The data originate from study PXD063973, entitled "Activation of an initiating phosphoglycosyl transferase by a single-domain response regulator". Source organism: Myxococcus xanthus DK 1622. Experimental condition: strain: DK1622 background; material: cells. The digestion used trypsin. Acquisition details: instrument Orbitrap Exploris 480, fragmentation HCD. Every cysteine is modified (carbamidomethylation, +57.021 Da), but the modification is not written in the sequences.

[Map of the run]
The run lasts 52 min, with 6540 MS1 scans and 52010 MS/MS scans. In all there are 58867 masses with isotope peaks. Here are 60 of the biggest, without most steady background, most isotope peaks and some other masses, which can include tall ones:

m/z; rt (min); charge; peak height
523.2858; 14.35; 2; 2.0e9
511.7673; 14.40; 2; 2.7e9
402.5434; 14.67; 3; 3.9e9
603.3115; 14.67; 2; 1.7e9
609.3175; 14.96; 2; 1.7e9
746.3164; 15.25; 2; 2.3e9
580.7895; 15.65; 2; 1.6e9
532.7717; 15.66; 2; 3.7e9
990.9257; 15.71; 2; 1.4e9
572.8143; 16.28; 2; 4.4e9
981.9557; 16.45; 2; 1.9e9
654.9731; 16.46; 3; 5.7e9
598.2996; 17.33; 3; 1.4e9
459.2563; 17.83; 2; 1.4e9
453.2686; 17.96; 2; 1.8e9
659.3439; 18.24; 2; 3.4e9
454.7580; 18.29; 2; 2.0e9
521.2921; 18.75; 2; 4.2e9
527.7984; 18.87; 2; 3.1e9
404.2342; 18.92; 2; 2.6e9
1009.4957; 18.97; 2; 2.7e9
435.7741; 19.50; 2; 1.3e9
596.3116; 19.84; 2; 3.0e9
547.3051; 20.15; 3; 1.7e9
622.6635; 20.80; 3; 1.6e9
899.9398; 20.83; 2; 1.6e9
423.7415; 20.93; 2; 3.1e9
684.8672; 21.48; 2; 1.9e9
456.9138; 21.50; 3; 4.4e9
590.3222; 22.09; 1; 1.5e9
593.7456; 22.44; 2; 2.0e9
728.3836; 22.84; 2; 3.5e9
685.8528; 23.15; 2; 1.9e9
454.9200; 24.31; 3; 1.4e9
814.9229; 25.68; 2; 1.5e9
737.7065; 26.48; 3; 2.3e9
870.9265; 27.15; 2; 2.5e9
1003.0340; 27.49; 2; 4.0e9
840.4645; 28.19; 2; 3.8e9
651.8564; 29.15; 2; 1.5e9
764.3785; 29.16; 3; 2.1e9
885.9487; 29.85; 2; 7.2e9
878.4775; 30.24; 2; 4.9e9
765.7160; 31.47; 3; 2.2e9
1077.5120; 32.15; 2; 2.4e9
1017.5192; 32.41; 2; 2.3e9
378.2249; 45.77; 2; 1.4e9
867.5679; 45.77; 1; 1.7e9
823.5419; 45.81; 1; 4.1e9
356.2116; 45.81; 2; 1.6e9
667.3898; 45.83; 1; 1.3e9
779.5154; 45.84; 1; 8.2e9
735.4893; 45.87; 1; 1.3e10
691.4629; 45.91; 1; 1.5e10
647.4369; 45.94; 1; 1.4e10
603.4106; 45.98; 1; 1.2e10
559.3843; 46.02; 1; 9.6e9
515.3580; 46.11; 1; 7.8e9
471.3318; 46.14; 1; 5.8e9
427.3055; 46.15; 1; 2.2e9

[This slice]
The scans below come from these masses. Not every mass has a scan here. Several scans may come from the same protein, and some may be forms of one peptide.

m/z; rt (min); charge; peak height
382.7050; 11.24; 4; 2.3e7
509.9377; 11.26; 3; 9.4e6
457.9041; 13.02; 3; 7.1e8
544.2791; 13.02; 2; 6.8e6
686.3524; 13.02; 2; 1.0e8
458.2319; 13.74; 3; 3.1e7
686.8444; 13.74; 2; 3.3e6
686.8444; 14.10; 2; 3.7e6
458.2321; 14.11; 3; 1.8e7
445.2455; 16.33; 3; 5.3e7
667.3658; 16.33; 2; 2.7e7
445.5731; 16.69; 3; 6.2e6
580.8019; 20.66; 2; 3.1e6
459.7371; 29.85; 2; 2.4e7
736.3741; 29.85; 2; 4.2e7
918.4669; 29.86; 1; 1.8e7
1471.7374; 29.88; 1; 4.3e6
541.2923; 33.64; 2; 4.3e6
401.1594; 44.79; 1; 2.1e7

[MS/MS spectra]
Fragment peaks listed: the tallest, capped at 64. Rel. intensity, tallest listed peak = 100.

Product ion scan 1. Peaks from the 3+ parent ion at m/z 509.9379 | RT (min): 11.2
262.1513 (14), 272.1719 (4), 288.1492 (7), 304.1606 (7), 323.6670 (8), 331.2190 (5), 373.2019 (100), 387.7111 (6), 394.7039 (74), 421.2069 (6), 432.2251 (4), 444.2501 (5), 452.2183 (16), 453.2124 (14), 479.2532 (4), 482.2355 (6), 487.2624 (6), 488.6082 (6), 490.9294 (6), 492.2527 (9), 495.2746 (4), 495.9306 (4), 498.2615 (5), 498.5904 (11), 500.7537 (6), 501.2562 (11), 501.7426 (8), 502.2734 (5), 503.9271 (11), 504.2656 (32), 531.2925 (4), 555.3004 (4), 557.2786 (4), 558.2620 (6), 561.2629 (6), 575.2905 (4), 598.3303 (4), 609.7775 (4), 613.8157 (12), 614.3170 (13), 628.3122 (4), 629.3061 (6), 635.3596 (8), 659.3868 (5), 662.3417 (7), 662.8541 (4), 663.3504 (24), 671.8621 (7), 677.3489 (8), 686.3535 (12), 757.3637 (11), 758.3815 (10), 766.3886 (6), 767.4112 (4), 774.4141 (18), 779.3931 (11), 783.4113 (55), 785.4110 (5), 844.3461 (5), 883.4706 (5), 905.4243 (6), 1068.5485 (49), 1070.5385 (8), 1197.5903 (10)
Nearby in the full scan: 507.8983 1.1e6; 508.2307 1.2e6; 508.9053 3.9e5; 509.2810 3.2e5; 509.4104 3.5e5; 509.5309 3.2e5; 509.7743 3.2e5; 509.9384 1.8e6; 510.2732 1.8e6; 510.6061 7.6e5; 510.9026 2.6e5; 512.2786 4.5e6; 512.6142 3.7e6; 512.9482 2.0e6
Peaks accounted for: 331.22 (y2), 575.29 (y4), 288.15 (y4++), 323.67 (y5++), 373.20 (y6++), 487.26 (y8++), 671.86 (y11++), 490.93 (y12+++), 555.30 (b5), 783.41 (b7), 1068.55 (b10), 1197.59 (b11), 677.35 (b12++), 557.28 (y4-H2O), 558.26 (y4-NH3), 628.31 (y5-H2O), 629.31 (y5-NH3), 613.82 (y10-NH3++), 662.85 (y11-H2O++), 663.35 (y11-NH3++), 766.39 (b7-NH3), 504.27 (precursor-NH3+++), 614.32 (y10-NH3++ M+1)
Best hit: GQVNRIDVADERR
Conf.: 99%
From: Biotin/lipoic acid binding domain protein (MXAN_1110, Q1DDA3)

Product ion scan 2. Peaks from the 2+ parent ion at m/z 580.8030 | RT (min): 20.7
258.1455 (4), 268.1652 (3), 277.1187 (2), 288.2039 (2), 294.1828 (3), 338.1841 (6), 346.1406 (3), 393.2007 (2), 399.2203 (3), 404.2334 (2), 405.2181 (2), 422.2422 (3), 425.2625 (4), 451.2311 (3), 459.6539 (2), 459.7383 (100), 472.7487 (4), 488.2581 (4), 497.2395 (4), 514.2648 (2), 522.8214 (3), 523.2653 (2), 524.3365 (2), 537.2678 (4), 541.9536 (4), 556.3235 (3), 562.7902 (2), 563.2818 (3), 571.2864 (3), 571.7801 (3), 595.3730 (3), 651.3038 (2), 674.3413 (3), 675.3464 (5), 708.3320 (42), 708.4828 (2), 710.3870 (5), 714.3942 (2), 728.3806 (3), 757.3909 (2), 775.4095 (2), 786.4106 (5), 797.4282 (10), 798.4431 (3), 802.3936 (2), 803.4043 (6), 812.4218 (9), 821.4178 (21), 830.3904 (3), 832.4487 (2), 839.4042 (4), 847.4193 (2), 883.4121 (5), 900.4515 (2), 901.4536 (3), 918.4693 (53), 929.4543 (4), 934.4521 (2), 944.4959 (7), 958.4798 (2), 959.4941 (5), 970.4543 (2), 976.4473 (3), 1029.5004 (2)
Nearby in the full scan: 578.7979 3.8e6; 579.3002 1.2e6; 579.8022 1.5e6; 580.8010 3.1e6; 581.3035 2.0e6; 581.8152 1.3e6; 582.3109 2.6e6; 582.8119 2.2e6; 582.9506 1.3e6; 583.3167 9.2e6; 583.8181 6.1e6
Peaks accounted for: 294.18 (y2), 422.24 (y3), 537.27 (y4), 708.33 (y6), 821.42 (y7), 918.47 (y8), 459.74 (y8++), 404.23 (y3-H2O), 405.22 (y3-NH3), 803.40 (y7-H2O), 900.45 (y8-H2O), 1029.50 (y9-H2O), 268.17 (int PLG), 497.24 (int PLGND)
Best hit: LEPLGNDQFK
Conf.: 99%
From: Biotin/lipoic acid binding domain protein (MXAN_1110, Q1DDA3)

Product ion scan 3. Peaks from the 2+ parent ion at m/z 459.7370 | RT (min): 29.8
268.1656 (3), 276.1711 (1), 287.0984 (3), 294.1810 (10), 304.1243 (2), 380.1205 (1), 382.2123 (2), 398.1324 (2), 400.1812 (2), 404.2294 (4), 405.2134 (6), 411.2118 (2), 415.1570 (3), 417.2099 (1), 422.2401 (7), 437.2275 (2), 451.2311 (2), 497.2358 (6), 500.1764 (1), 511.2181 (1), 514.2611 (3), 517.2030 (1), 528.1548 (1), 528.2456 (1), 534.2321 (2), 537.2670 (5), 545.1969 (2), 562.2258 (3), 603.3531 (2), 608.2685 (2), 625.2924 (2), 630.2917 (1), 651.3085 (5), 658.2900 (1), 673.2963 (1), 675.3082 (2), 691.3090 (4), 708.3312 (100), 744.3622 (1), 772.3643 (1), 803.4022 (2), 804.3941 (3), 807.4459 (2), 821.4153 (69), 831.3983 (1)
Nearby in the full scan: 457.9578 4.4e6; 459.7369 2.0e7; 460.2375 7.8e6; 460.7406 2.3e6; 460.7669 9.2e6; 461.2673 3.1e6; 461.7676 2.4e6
Relative to scan 2, the neutral mass is about 242.13 Da lighter. Recurring here: scan 2's y2, y3, y4, y6 and y7.
Peaks accounted for: 294.18 (y2), 422.24 (y3), 537.27 (y4), 651.31 (y5), 708.33 (y6), 821.42 (y7), 411.21 (y7++), 268.17 (b3), 382.21 (b4), 497.24 (b5), 625.29 (b6), 772.36 (b7), 276.17 (y2-H2O), 404.23 (y3-H2O), 405.21 (y3-NH3), 691.31 (y6-NH3), 803.40 (y7-H2O), 804.39 (y7-NH3), 608.27 (b6-NH3), 287.10 (int GND), 400.18 (int LGND), 415.16 (int GNDQ)
Best hit: PLGNDQFK
Conf.: 99%
From: Biotin/lipoic acid binding domain protein (MXAN_1110, Q1DDA3)

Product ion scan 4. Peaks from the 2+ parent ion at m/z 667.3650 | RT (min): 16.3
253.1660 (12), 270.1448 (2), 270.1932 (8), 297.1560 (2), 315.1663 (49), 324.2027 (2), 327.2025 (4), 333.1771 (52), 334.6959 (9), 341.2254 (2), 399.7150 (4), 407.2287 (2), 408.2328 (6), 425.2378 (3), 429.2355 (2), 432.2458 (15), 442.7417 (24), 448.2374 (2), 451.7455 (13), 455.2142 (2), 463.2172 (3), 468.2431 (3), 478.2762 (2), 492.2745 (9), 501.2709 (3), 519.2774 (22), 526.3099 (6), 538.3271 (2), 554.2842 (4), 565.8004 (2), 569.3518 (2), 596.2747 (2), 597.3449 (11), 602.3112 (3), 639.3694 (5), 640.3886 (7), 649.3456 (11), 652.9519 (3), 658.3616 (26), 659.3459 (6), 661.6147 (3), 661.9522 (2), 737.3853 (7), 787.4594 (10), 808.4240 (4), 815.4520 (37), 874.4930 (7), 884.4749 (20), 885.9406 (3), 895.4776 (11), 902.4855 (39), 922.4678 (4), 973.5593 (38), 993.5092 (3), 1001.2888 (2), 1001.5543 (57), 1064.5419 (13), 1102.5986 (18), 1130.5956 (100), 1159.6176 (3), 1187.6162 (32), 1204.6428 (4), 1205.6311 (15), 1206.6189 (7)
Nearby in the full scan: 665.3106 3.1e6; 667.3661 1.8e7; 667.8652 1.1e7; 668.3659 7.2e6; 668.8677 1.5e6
Peaks accounted for: 333.18 (y3), 432.25 (y4), 519.28 (y5), 737.39 (y7), 808.42 (y8), 922.47 (y9), 993.51 (y10), 1064.54 (y11), 270.19 (b2), 341.23 (b3), 526.31 (b5), 597.34 (b6), 334.70 (b7++), 815.45 (b8), 408.23 (b8++), 902.49 (b9), 451.75 (b9++), 1001.55 (b10), 1130.60 (b11), 565.80 (b11++), 1187.62 (b12), 315.17 (y3-H2O), 602.31 (y12-NH3++), 253.17 (b2-NH3), 324.20 (b3-NH3), 399.72 (b8-NH3++), 884.47 (b9-H2O), 442.74 (b9-H2O++), 492.27 (b10-H2O++), 569.35 (a6), 787.46 (a8), 874.49 (a9), 973.56 (a10), 1102.60 (a11), 1159.62 (a12), 658.36 (precursor-H2O++), 463.22 (int FSVE)
Best hit: LRAANAAFSVEGK
Conf.: 99%
From: Biotin/lipoic acid binding domain protein (MXAN_1110, Q1DDA3)

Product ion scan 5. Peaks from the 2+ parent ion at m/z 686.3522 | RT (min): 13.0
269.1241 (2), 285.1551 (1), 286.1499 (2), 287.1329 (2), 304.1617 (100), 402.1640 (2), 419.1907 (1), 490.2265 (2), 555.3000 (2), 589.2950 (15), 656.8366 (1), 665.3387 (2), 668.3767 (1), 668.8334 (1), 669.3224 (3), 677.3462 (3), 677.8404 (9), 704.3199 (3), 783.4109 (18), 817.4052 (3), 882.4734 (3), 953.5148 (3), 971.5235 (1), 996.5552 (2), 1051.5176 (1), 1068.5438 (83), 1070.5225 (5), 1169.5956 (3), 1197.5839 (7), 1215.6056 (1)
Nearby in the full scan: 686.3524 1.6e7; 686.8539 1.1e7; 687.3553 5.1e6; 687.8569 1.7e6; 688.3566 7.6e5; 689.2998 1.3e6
Against scan 1, this peptide measures about 156.10 Da lighter. Recurring here: scan 1's b5, b7, b10 and b11. Moved by the same mass: that scan's y4 to 419.19 (y3 here).
Peaks accounted for: 304.16 (y2), 419.19 (y3), 490.23 (y4), 589.30 (y5), 704.32 (y6), 817.41 (y7), 285.16 (b3), 555.30 (b5), 668.38 (b6), 783.41 (b7), 882.47 (b8), 953.51 (b9), 1068.54 (b10), 1197.58 (b11), 286.15 (y2-H2O), 287.13 (y2-NH3), 402.16 (y3-NH3), 1070.52 (y9-NH3), 1169.60 (y10-NH3), 1051.52 (b10-NH3), 677.35 (precursor-H2O++), 677.84 (precursor-NH3++)
Best hit: GQVNRIDVADER
Conf.: 99%
From: Biotin/lipoic acid binding domain protein (MXAN_1110, Q1DDA3)

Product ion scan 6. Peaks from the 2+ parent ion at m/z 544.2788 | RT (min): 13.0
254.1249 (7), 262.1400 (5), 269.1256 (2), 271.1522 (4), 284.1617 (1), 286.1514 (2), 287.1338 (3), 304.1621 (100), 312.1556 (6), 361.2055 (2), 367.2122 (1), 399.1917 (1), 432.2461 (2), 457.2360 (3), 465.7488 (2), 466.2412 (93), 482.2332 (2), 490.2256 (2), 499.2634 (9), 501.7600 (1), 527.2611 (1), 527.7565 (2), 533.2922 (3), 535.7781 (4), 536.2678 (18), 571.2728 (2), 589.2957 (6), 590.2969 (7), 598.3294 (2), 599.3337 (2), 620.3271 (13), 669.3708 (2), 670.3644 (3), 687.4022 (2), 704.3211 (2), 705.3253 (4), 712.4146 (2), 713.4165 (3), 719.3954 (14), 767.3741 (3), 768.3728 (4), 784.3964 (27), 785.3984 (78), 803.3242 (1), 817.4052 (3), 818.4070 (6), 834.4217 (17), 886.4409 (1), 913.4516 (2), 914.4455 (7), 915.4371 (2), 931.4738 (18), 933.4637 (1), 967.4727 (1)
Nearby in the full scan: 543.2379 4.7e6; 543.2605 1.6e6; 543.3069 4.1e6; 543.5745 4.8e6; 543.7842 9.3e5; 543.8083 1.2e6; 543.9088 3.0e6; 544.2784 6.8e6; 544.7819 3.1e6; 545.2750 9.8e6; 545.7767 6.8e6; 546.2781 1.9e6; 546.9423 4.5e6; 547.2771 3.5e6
Relative to scan 5, this peptide measures about 284.15 Da lighter. The two peak together, so the shorter may have broken off the longer in the ion source. The peaks in common include that scan's y2, y4, y5, y6 and y7. Moved by the same mass: scan 5's b5 to 271.15 (b2 here), b7 to 499.26 (b4 here), b8 to 598.33 (b5 here), b9 to 669.37 (b6 here), b10 to 784.40 (b7 here).
Peaks accounted for: 304.16 (y2), 490.23 (y4), 589.30 (y5), 704.32 (y6), 817.41 (y7), 271.15 (b2), 499.26 (b4), 598.33 (b5), 669.37 (b6), 784.40 (b7), 286.15 (y2-H2O), 287.13 (y2-NH3), 254.12 (b2-NH3), 367.21 (b3-NH3), 482.23 (b4-NH3), 767.37 (b7-NH3)
Best hit: NRIDVADER
Conf.: 99%
From: Biotin/lipoic acid binding domain protein (MXAN_1110, Q1DDA3)

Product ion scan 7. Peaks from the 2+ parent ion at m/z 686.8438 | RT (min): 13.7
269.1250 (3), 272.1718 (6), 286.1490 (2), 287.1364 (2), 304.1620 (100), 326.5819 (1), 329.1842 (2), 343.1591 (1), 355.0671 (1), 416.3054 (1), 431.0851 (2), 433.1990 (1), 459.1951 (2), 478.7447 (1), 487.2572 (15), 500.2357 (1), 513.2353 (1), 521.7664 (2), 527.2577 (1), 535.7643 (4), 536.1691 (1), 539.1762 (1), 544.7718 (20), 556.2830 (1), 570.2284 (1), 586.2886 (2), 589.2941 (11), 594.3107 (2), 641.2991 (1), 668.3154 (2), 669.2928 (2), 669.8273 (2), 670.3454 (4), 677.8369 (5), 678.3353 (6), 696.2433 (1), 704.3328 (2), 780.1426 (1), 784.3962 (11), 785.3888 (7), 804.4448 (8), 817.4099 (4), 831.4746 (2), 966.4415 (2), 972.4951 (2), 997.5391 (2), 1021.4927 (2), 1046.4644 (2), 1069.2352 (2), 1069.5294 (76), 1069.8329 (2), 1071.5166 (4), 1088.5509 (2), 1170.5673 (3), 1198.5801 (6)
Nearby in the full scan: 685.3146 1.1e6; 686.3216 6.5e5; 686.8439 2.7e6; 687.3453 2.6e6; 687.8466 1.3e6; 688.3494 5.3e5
Compared with scan 5, this peptide measures about 0.98 Da heavier. The peaks in common include that scan's y2, y5, y6 and y7. Moved by the same mass: that scan's b5 to 556.28, b7 to 784.40, b10 to 1069.53, b11 to 1198.58.
Peaks accounted for: 304.16 (y2), 589.29 (y5), 704.33 (y6), 817.41 (y7), 487.26 (y8++), 1088.55 (y9), 544.77 (y9++), 594.31 (y10++), 556.28 (b5), 784.40 (b7), 1069.53 (b10), 1198.58 (b11), 286.15 (y2-H2O), 287.14 (y2-NH3), 478.74 (y8-NH3++), 1071.52 (y9-NH3), 535.76 (y9-H2O++), 1170.57 (y10-NH3), 677.84 (precursor-H2O++), 678.34 (precursor-NH3++), 343.16 (int QVN(deam))
Best hit: GQVN(deam)RIDVADER
Conf.: 99%
From: Biotin/lipoic acid binding domain protein (MXAN_1110, Q1DDA3)

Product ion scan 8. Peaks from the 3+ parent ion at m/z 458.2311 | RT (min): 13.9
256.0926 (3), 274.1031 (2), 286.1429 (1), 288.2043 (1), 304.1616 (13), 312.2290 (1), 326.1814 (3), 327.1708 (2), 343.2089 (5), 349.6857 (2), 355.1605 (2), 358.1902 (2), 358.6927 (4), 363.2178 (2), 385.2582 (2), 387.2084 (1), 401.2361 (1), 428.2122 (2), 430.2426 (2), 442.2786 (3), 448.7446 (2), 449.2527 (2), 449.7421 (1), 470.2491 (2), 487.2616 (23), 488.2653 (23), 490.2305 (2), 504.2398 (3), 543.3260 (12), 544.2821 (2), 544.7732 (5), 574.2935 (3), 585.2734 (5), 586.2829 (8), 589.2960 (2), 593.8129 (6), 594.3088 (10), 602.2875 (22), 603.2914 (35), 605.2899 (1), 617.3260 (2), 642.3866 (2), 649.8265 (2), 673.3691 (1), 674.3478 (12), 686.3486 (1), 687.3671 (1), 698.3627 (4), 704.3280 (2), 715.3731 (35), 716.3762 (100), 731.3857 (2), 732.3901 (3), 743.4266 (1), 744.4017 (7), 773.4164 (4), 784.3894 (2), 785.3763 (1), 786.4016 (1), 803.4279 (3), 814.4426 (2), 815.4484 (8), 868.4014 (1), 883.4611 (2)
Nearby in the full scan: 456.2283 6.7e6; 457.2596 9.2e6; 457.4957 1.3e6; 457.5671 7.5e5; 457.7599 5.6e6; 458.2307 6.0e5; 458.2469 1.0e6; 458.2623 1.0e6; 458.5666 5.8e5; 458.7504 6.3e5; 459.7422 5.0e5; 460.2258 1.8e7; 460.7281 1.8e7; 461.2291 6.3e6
The same neutral mass as scan 7, in a different charge state and at about the same time. Shared peaks include that scan's b7, y2, y5, y6, y8++, y9++ and y10++.
Peaks accounted for: 304.16 (y2), 490.23 (y4), 589.30 (y5), 704.33 (y6), 487.26 (y8++), 544.77 (y9++), 594.31 (y10++), 784.39 (b7), 883.46 (b8), 286.14 (y5-H2O++), 649.83 (y11-NH3++), 326.18 (b6-H2O++)
Best hit: GQVN(deam)RIDVADER
Conf.: 65%
Other possibilities: GQ(deam)VNRIDVADER, probability 5%; other, probability 30%
From: Biotin/lipoic acid binding domain protein (MXAN_1110, Q1DDA3), if the peptide is right

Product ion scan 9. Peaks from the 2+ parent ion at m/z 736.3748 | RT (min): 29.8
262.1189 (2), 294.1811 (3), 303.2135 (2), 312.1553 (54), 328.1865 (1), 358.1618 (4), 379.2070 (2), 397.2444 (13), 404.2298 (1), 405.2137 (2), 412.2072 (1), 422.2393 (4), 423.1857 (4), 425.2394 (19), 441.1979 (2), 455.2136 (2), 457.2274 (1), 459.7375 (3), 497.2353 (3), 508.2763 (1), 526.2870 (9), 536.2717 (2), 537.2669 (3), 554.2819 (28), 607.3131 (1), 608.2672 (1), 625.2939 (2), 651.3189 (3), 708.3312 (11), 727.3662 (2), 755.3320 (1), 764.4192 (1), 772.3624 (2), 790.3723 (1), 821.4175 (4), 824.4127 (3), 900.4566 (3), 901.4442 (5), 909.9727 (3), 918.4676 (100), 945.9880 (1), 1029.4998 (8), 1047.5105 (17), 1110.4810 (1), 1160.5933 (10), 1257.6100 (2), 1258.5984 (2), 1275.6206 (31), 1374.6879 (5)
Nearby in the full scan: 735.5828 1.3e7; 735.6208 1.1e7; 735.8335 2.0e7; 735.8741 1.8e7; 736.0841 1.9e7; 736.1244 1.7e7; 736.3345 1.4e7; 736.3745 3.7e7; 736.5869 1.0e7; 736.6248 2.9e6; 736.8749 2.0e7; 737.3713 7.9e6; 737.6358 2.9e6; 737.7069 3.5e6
Against scan 2, the neutral mass is about 311.14 Da heavier. The peaks in common include scan 2's y2, y3, y4, y6, y7, y8 and y8++.
Peaks accounted for: 294.18 (y2), 422.24 (y3), 537.27 (y4), 708.33 (y6), 821.42 (y7), 918.47 (y8), 459.74 (y8++), 1047.51 (y9), 1160.59 (y10), 1275.62 (y11), 1374.69 (y12), 312.16 (b3), 425.24 (b4), 554.28 (b5), 764.42 (b7), 404.23 (y3-H2O), 405.21 (y3-NH3), 900.46 (y8-H2O), 901.44 (y8-NH3), 1029.50 (y9-H2O), 1257.61 (y11-H2O), 1258.60 (y11-NH3), 536.27 (b5-H2O), 397.24 (a4), 526.29 (a5), 727.37 (precursor-H2O++), 328.19 (int VDL), 358.16 (int DLE), 455.21 (int DLEP), 457.23 (int VDLE), 497.24 (int PLGND), 625.29 (int PLGNDQ)
Best hit: PVDLEPLGNDQFK
Conf.: 99%
From: Biotin/lipoic acid binding domain protein (MXAN_1110, Q1DDA3)

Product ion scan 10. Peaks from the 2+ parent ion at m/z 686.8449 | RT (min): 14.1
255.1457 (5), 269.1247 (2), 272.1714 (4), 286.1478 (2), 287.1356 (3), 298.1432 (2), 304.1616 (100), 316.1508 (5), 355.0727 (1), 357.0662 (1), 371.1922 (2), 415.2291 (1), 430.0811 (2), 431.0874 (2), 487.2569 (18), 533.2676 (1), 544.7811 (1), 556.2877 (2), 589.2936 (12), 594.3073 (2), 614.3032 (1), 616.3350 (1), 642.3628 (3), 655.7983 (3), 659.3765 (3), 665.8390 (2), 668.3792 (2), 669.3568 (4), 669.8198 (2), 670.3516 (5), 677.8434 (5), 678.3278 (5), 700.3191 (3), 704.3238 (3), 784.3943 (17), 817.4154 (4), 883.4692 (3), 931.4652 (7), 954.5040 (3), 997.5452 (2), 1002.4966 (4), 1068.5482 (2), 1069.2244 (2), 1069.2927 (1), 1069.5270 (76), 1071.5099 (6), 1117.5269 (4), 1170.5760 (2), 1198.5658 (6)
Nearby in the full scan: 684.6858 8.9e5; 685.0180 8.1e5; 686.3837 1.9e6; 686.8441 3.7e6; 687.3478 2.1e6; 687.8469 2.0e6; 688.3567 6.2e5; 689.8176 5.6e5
The same precursor as scan 7 and at about the same time. Shared peaks include scan 7's b10, b11, y2, y5, y6, y7, y8++ and y10++.
Peaks accounted for: 304.16 (y2), 589.29 (y5), 704.32 (y6), 817.42 (y7), 487.26 (y8++), 594.31 (y10++), 556.29 (b5), 669.36 (b6), 784.39 (b7), 883.47 (b8), 954.50 (b9), 1069.53 (b10), 1198.57 (b11), 286.15 (y2-H2O), 287.14 (y2-NH3), 1071.51 (y9-NH3), 1170.58 (y10-NH3), 677.84 (precursor-H2O++), 678.33 (precursor-NH3++)
Best hit: GQVN(deam)RIDVADER
Conf.: 99%
From: Biotin/lipoic acid binding domain protein (MXAN_1110, Q1DDA3)

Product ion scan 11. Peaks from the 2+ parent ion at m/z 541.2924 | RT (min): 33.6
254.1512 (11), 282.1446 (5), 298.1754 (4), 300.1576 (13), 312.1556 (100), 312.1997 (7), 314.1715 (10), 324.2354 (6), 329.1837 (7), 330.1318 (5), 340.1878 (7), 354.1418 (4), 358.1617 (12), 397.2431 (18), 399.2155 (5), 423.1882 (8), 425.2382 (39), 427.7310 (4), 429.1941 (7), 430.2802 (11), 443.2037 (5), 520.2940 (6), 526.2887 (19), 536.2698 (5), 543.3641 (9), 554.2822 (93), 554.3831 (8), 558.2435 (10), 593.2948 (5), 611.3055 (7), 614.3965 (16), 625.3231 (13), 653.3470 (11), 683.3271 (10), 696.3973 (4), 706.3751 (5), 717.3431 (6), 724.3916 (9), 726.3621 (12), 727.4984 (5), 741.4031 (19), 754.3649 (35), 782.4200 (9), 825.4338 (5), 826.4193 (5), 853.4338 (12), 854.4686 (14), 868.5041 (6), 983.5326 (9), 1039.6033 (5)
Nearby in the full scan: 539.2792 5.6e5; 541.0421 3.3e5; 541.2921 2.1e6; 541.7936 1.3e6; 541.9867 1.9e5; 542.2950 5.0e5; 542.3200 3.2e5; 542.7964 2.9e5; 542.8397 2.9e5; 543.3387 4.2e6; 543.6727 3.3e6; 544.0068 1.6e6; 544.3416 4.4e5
Peaks accounted for: 300.16 (b3), 611.31 (b6), 724.39 (b7), 853.43 (b8), 340.19 (y3-H2O), 282.14 (b3-H2O), 593.29 (b6-H2O), 706.38 (b7-H2O), 696.40 (a7), 825.43 (a8)
Best hit: EAVPVDLEPL
Conf.: 75%
Other possibilities: other, probability 25%
From: Biotin/lipoic acid binding domain protein (MXAN_1110, Q1DDA3), if the peptide is right

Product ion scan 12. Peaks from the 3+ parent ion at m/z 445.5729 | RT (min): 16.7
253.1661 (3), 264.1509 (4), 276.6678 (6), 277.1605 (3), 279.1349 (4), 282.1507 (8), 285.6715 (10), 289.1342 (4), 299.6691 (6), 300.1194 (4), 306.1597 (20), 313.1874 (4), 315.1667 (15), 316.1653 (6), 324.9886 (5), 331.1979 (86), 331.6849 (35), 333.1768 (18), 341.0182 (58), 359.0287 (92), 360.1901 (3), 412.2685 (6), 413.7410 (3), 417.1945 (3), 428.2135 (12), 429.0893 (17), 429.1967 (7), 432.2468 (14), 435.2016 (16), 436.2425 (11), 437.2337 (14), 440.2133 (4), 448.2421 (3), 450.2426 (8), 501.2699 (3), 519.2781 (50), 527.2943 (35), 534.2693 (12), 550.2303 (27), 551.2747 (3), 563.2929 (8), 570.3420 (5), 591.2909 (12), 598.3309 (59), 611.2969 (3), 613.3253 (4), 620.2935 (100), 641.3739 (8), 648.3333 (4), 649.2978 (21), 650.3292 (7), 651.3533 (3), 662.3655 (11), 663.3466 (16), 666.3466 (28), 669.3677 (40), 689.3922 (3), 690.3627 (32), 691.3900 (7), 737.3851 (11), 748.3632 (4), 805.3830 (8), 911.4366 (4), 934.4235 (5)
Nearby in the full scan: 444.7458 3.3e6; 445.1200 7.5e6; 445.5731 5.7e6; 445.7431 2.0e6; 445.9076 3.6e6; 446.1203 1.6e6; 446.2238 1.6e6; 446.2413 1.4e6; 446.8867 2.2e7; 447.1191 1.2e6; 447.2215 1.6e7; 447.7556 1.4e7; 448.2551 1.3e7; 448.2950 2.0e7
Relative to scan 4, this peptide measures about 0.98 Da heavier. Shared peaks include scan 4's y3, y4, y5 and y7. Moved by the same mass: scan 4's b5 to 527.29, b6 to 598.33.
Peaks accounted for: 333.18 (y3), 432.25 (y4), 519.28 (y5), 666.35 (y6), 737.39 (y7), 412.27 (b4), 527.29 (b5), 264.15 (b5++), 598.33 (b6), 299.67 (b6++), 669.37 (b7), 315.17 (y3-H2O), 501.27 (y5-H2O), 648.33 (y6-H2O), 360.19 (y7-H2O++), 253.17 (b2-NH3), 651.35 (b7-H2O), 641.37 (a7)
Best hit: LRAAN(deam)AAFSVEGK
Conf.: 99%
From: Biotin/lipoic acid binding domain protein (MXAN_1110, Q1DDA3)

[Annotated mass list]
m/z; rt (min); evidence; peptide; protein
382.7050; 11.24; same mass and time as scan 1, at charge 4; GQVNRIDVADERR; Biotin/lipoic acid binding domain protein (Q1DDA3)
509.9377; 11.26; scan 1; GQVNRIDVADERR; Biotin/lipoic acid binding domain protein (Q1DDA3)
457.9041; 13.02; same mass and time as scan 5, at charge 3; GQVNRIDVADER; Biotin/lipoic acid binding domain protein (Q1DDA3)
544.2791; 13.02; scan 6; NRIDVADER; Biotin/lipoic acid binding domain protein (Q1DDA3)
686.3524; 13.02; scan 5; GQVNRIDVADER; Biotin/lipoic acid binding domain protein (Q1DDA3)
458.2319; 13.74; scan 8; GQVN(deam)RIDVADER (uncertain); Biotin/lipoic acid binding domain protein (Q1DDA3), if the peptide is right
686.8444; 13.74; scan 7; GQVN(deam)RIDVADER; Biotin/lipoic acid binding domain protein (Q1DDA3)
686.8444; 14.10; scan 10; GQVN(deam)RIDVADER; Biotin/lipoic acid binding domain protein (Q1DDA3)
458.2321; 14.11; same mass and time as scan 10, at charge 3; GQVN(deam)RIDVADER; Biotin/lipoic acid binding domain protein (Q1DDA3)
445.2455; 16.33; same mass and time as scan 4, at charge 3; LRAANAAFSVEGK; Biotin/lipoic acid binding domain protein (Q1DDA3)
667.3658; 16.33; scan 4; LRAANAAFSVEGK; Biotin/lipoic acid binding domain protein (Q1DDA3)
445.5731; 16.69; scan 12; LRAAN(deam)AAFSVEGK; Biotin/lipoic acid binding domain protein (Q1DDA3)
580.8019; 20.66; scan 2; LEPLGNDQFK; Biotin/lipoic acid binding domain protein (Q1DDA3)
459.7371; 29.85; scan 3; PLGNDQFK; Biotin/lipoic acid binding domain protein (Q1DDA3)
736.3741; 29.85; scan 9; PVDLEPLGNDQFK; Biotin/lipoic acid binding domain protein (Q1DDA3)
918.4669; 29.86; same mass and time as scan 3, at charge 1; PLGNDQFK; Biotin/lipoic acid binding domain protein (Q1DDA3)
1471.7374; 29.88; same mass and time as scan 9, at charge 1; PVDLEPLGNDQFK; Biotin/lipoic acid binding domain protein (Q1DDA3)
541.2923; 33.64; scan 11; EAVPVDLEPL (uncertain); Biotin/lipoic acid binding domain protein (Q1DDA3), if the peptide is right
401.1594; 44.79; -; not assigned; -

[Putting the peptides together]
- Scans 1, 2, 3, 4, 5, 6, 7, 9, 10 and 12: 7 peptides of Biotin/lipoic acid binding domain protein (MXAN_1110, Q1DDA3). These scans cover residues 15-27, 73-85 and 88-100 of its 169 residues. Scans 8 and 11 may belong here too.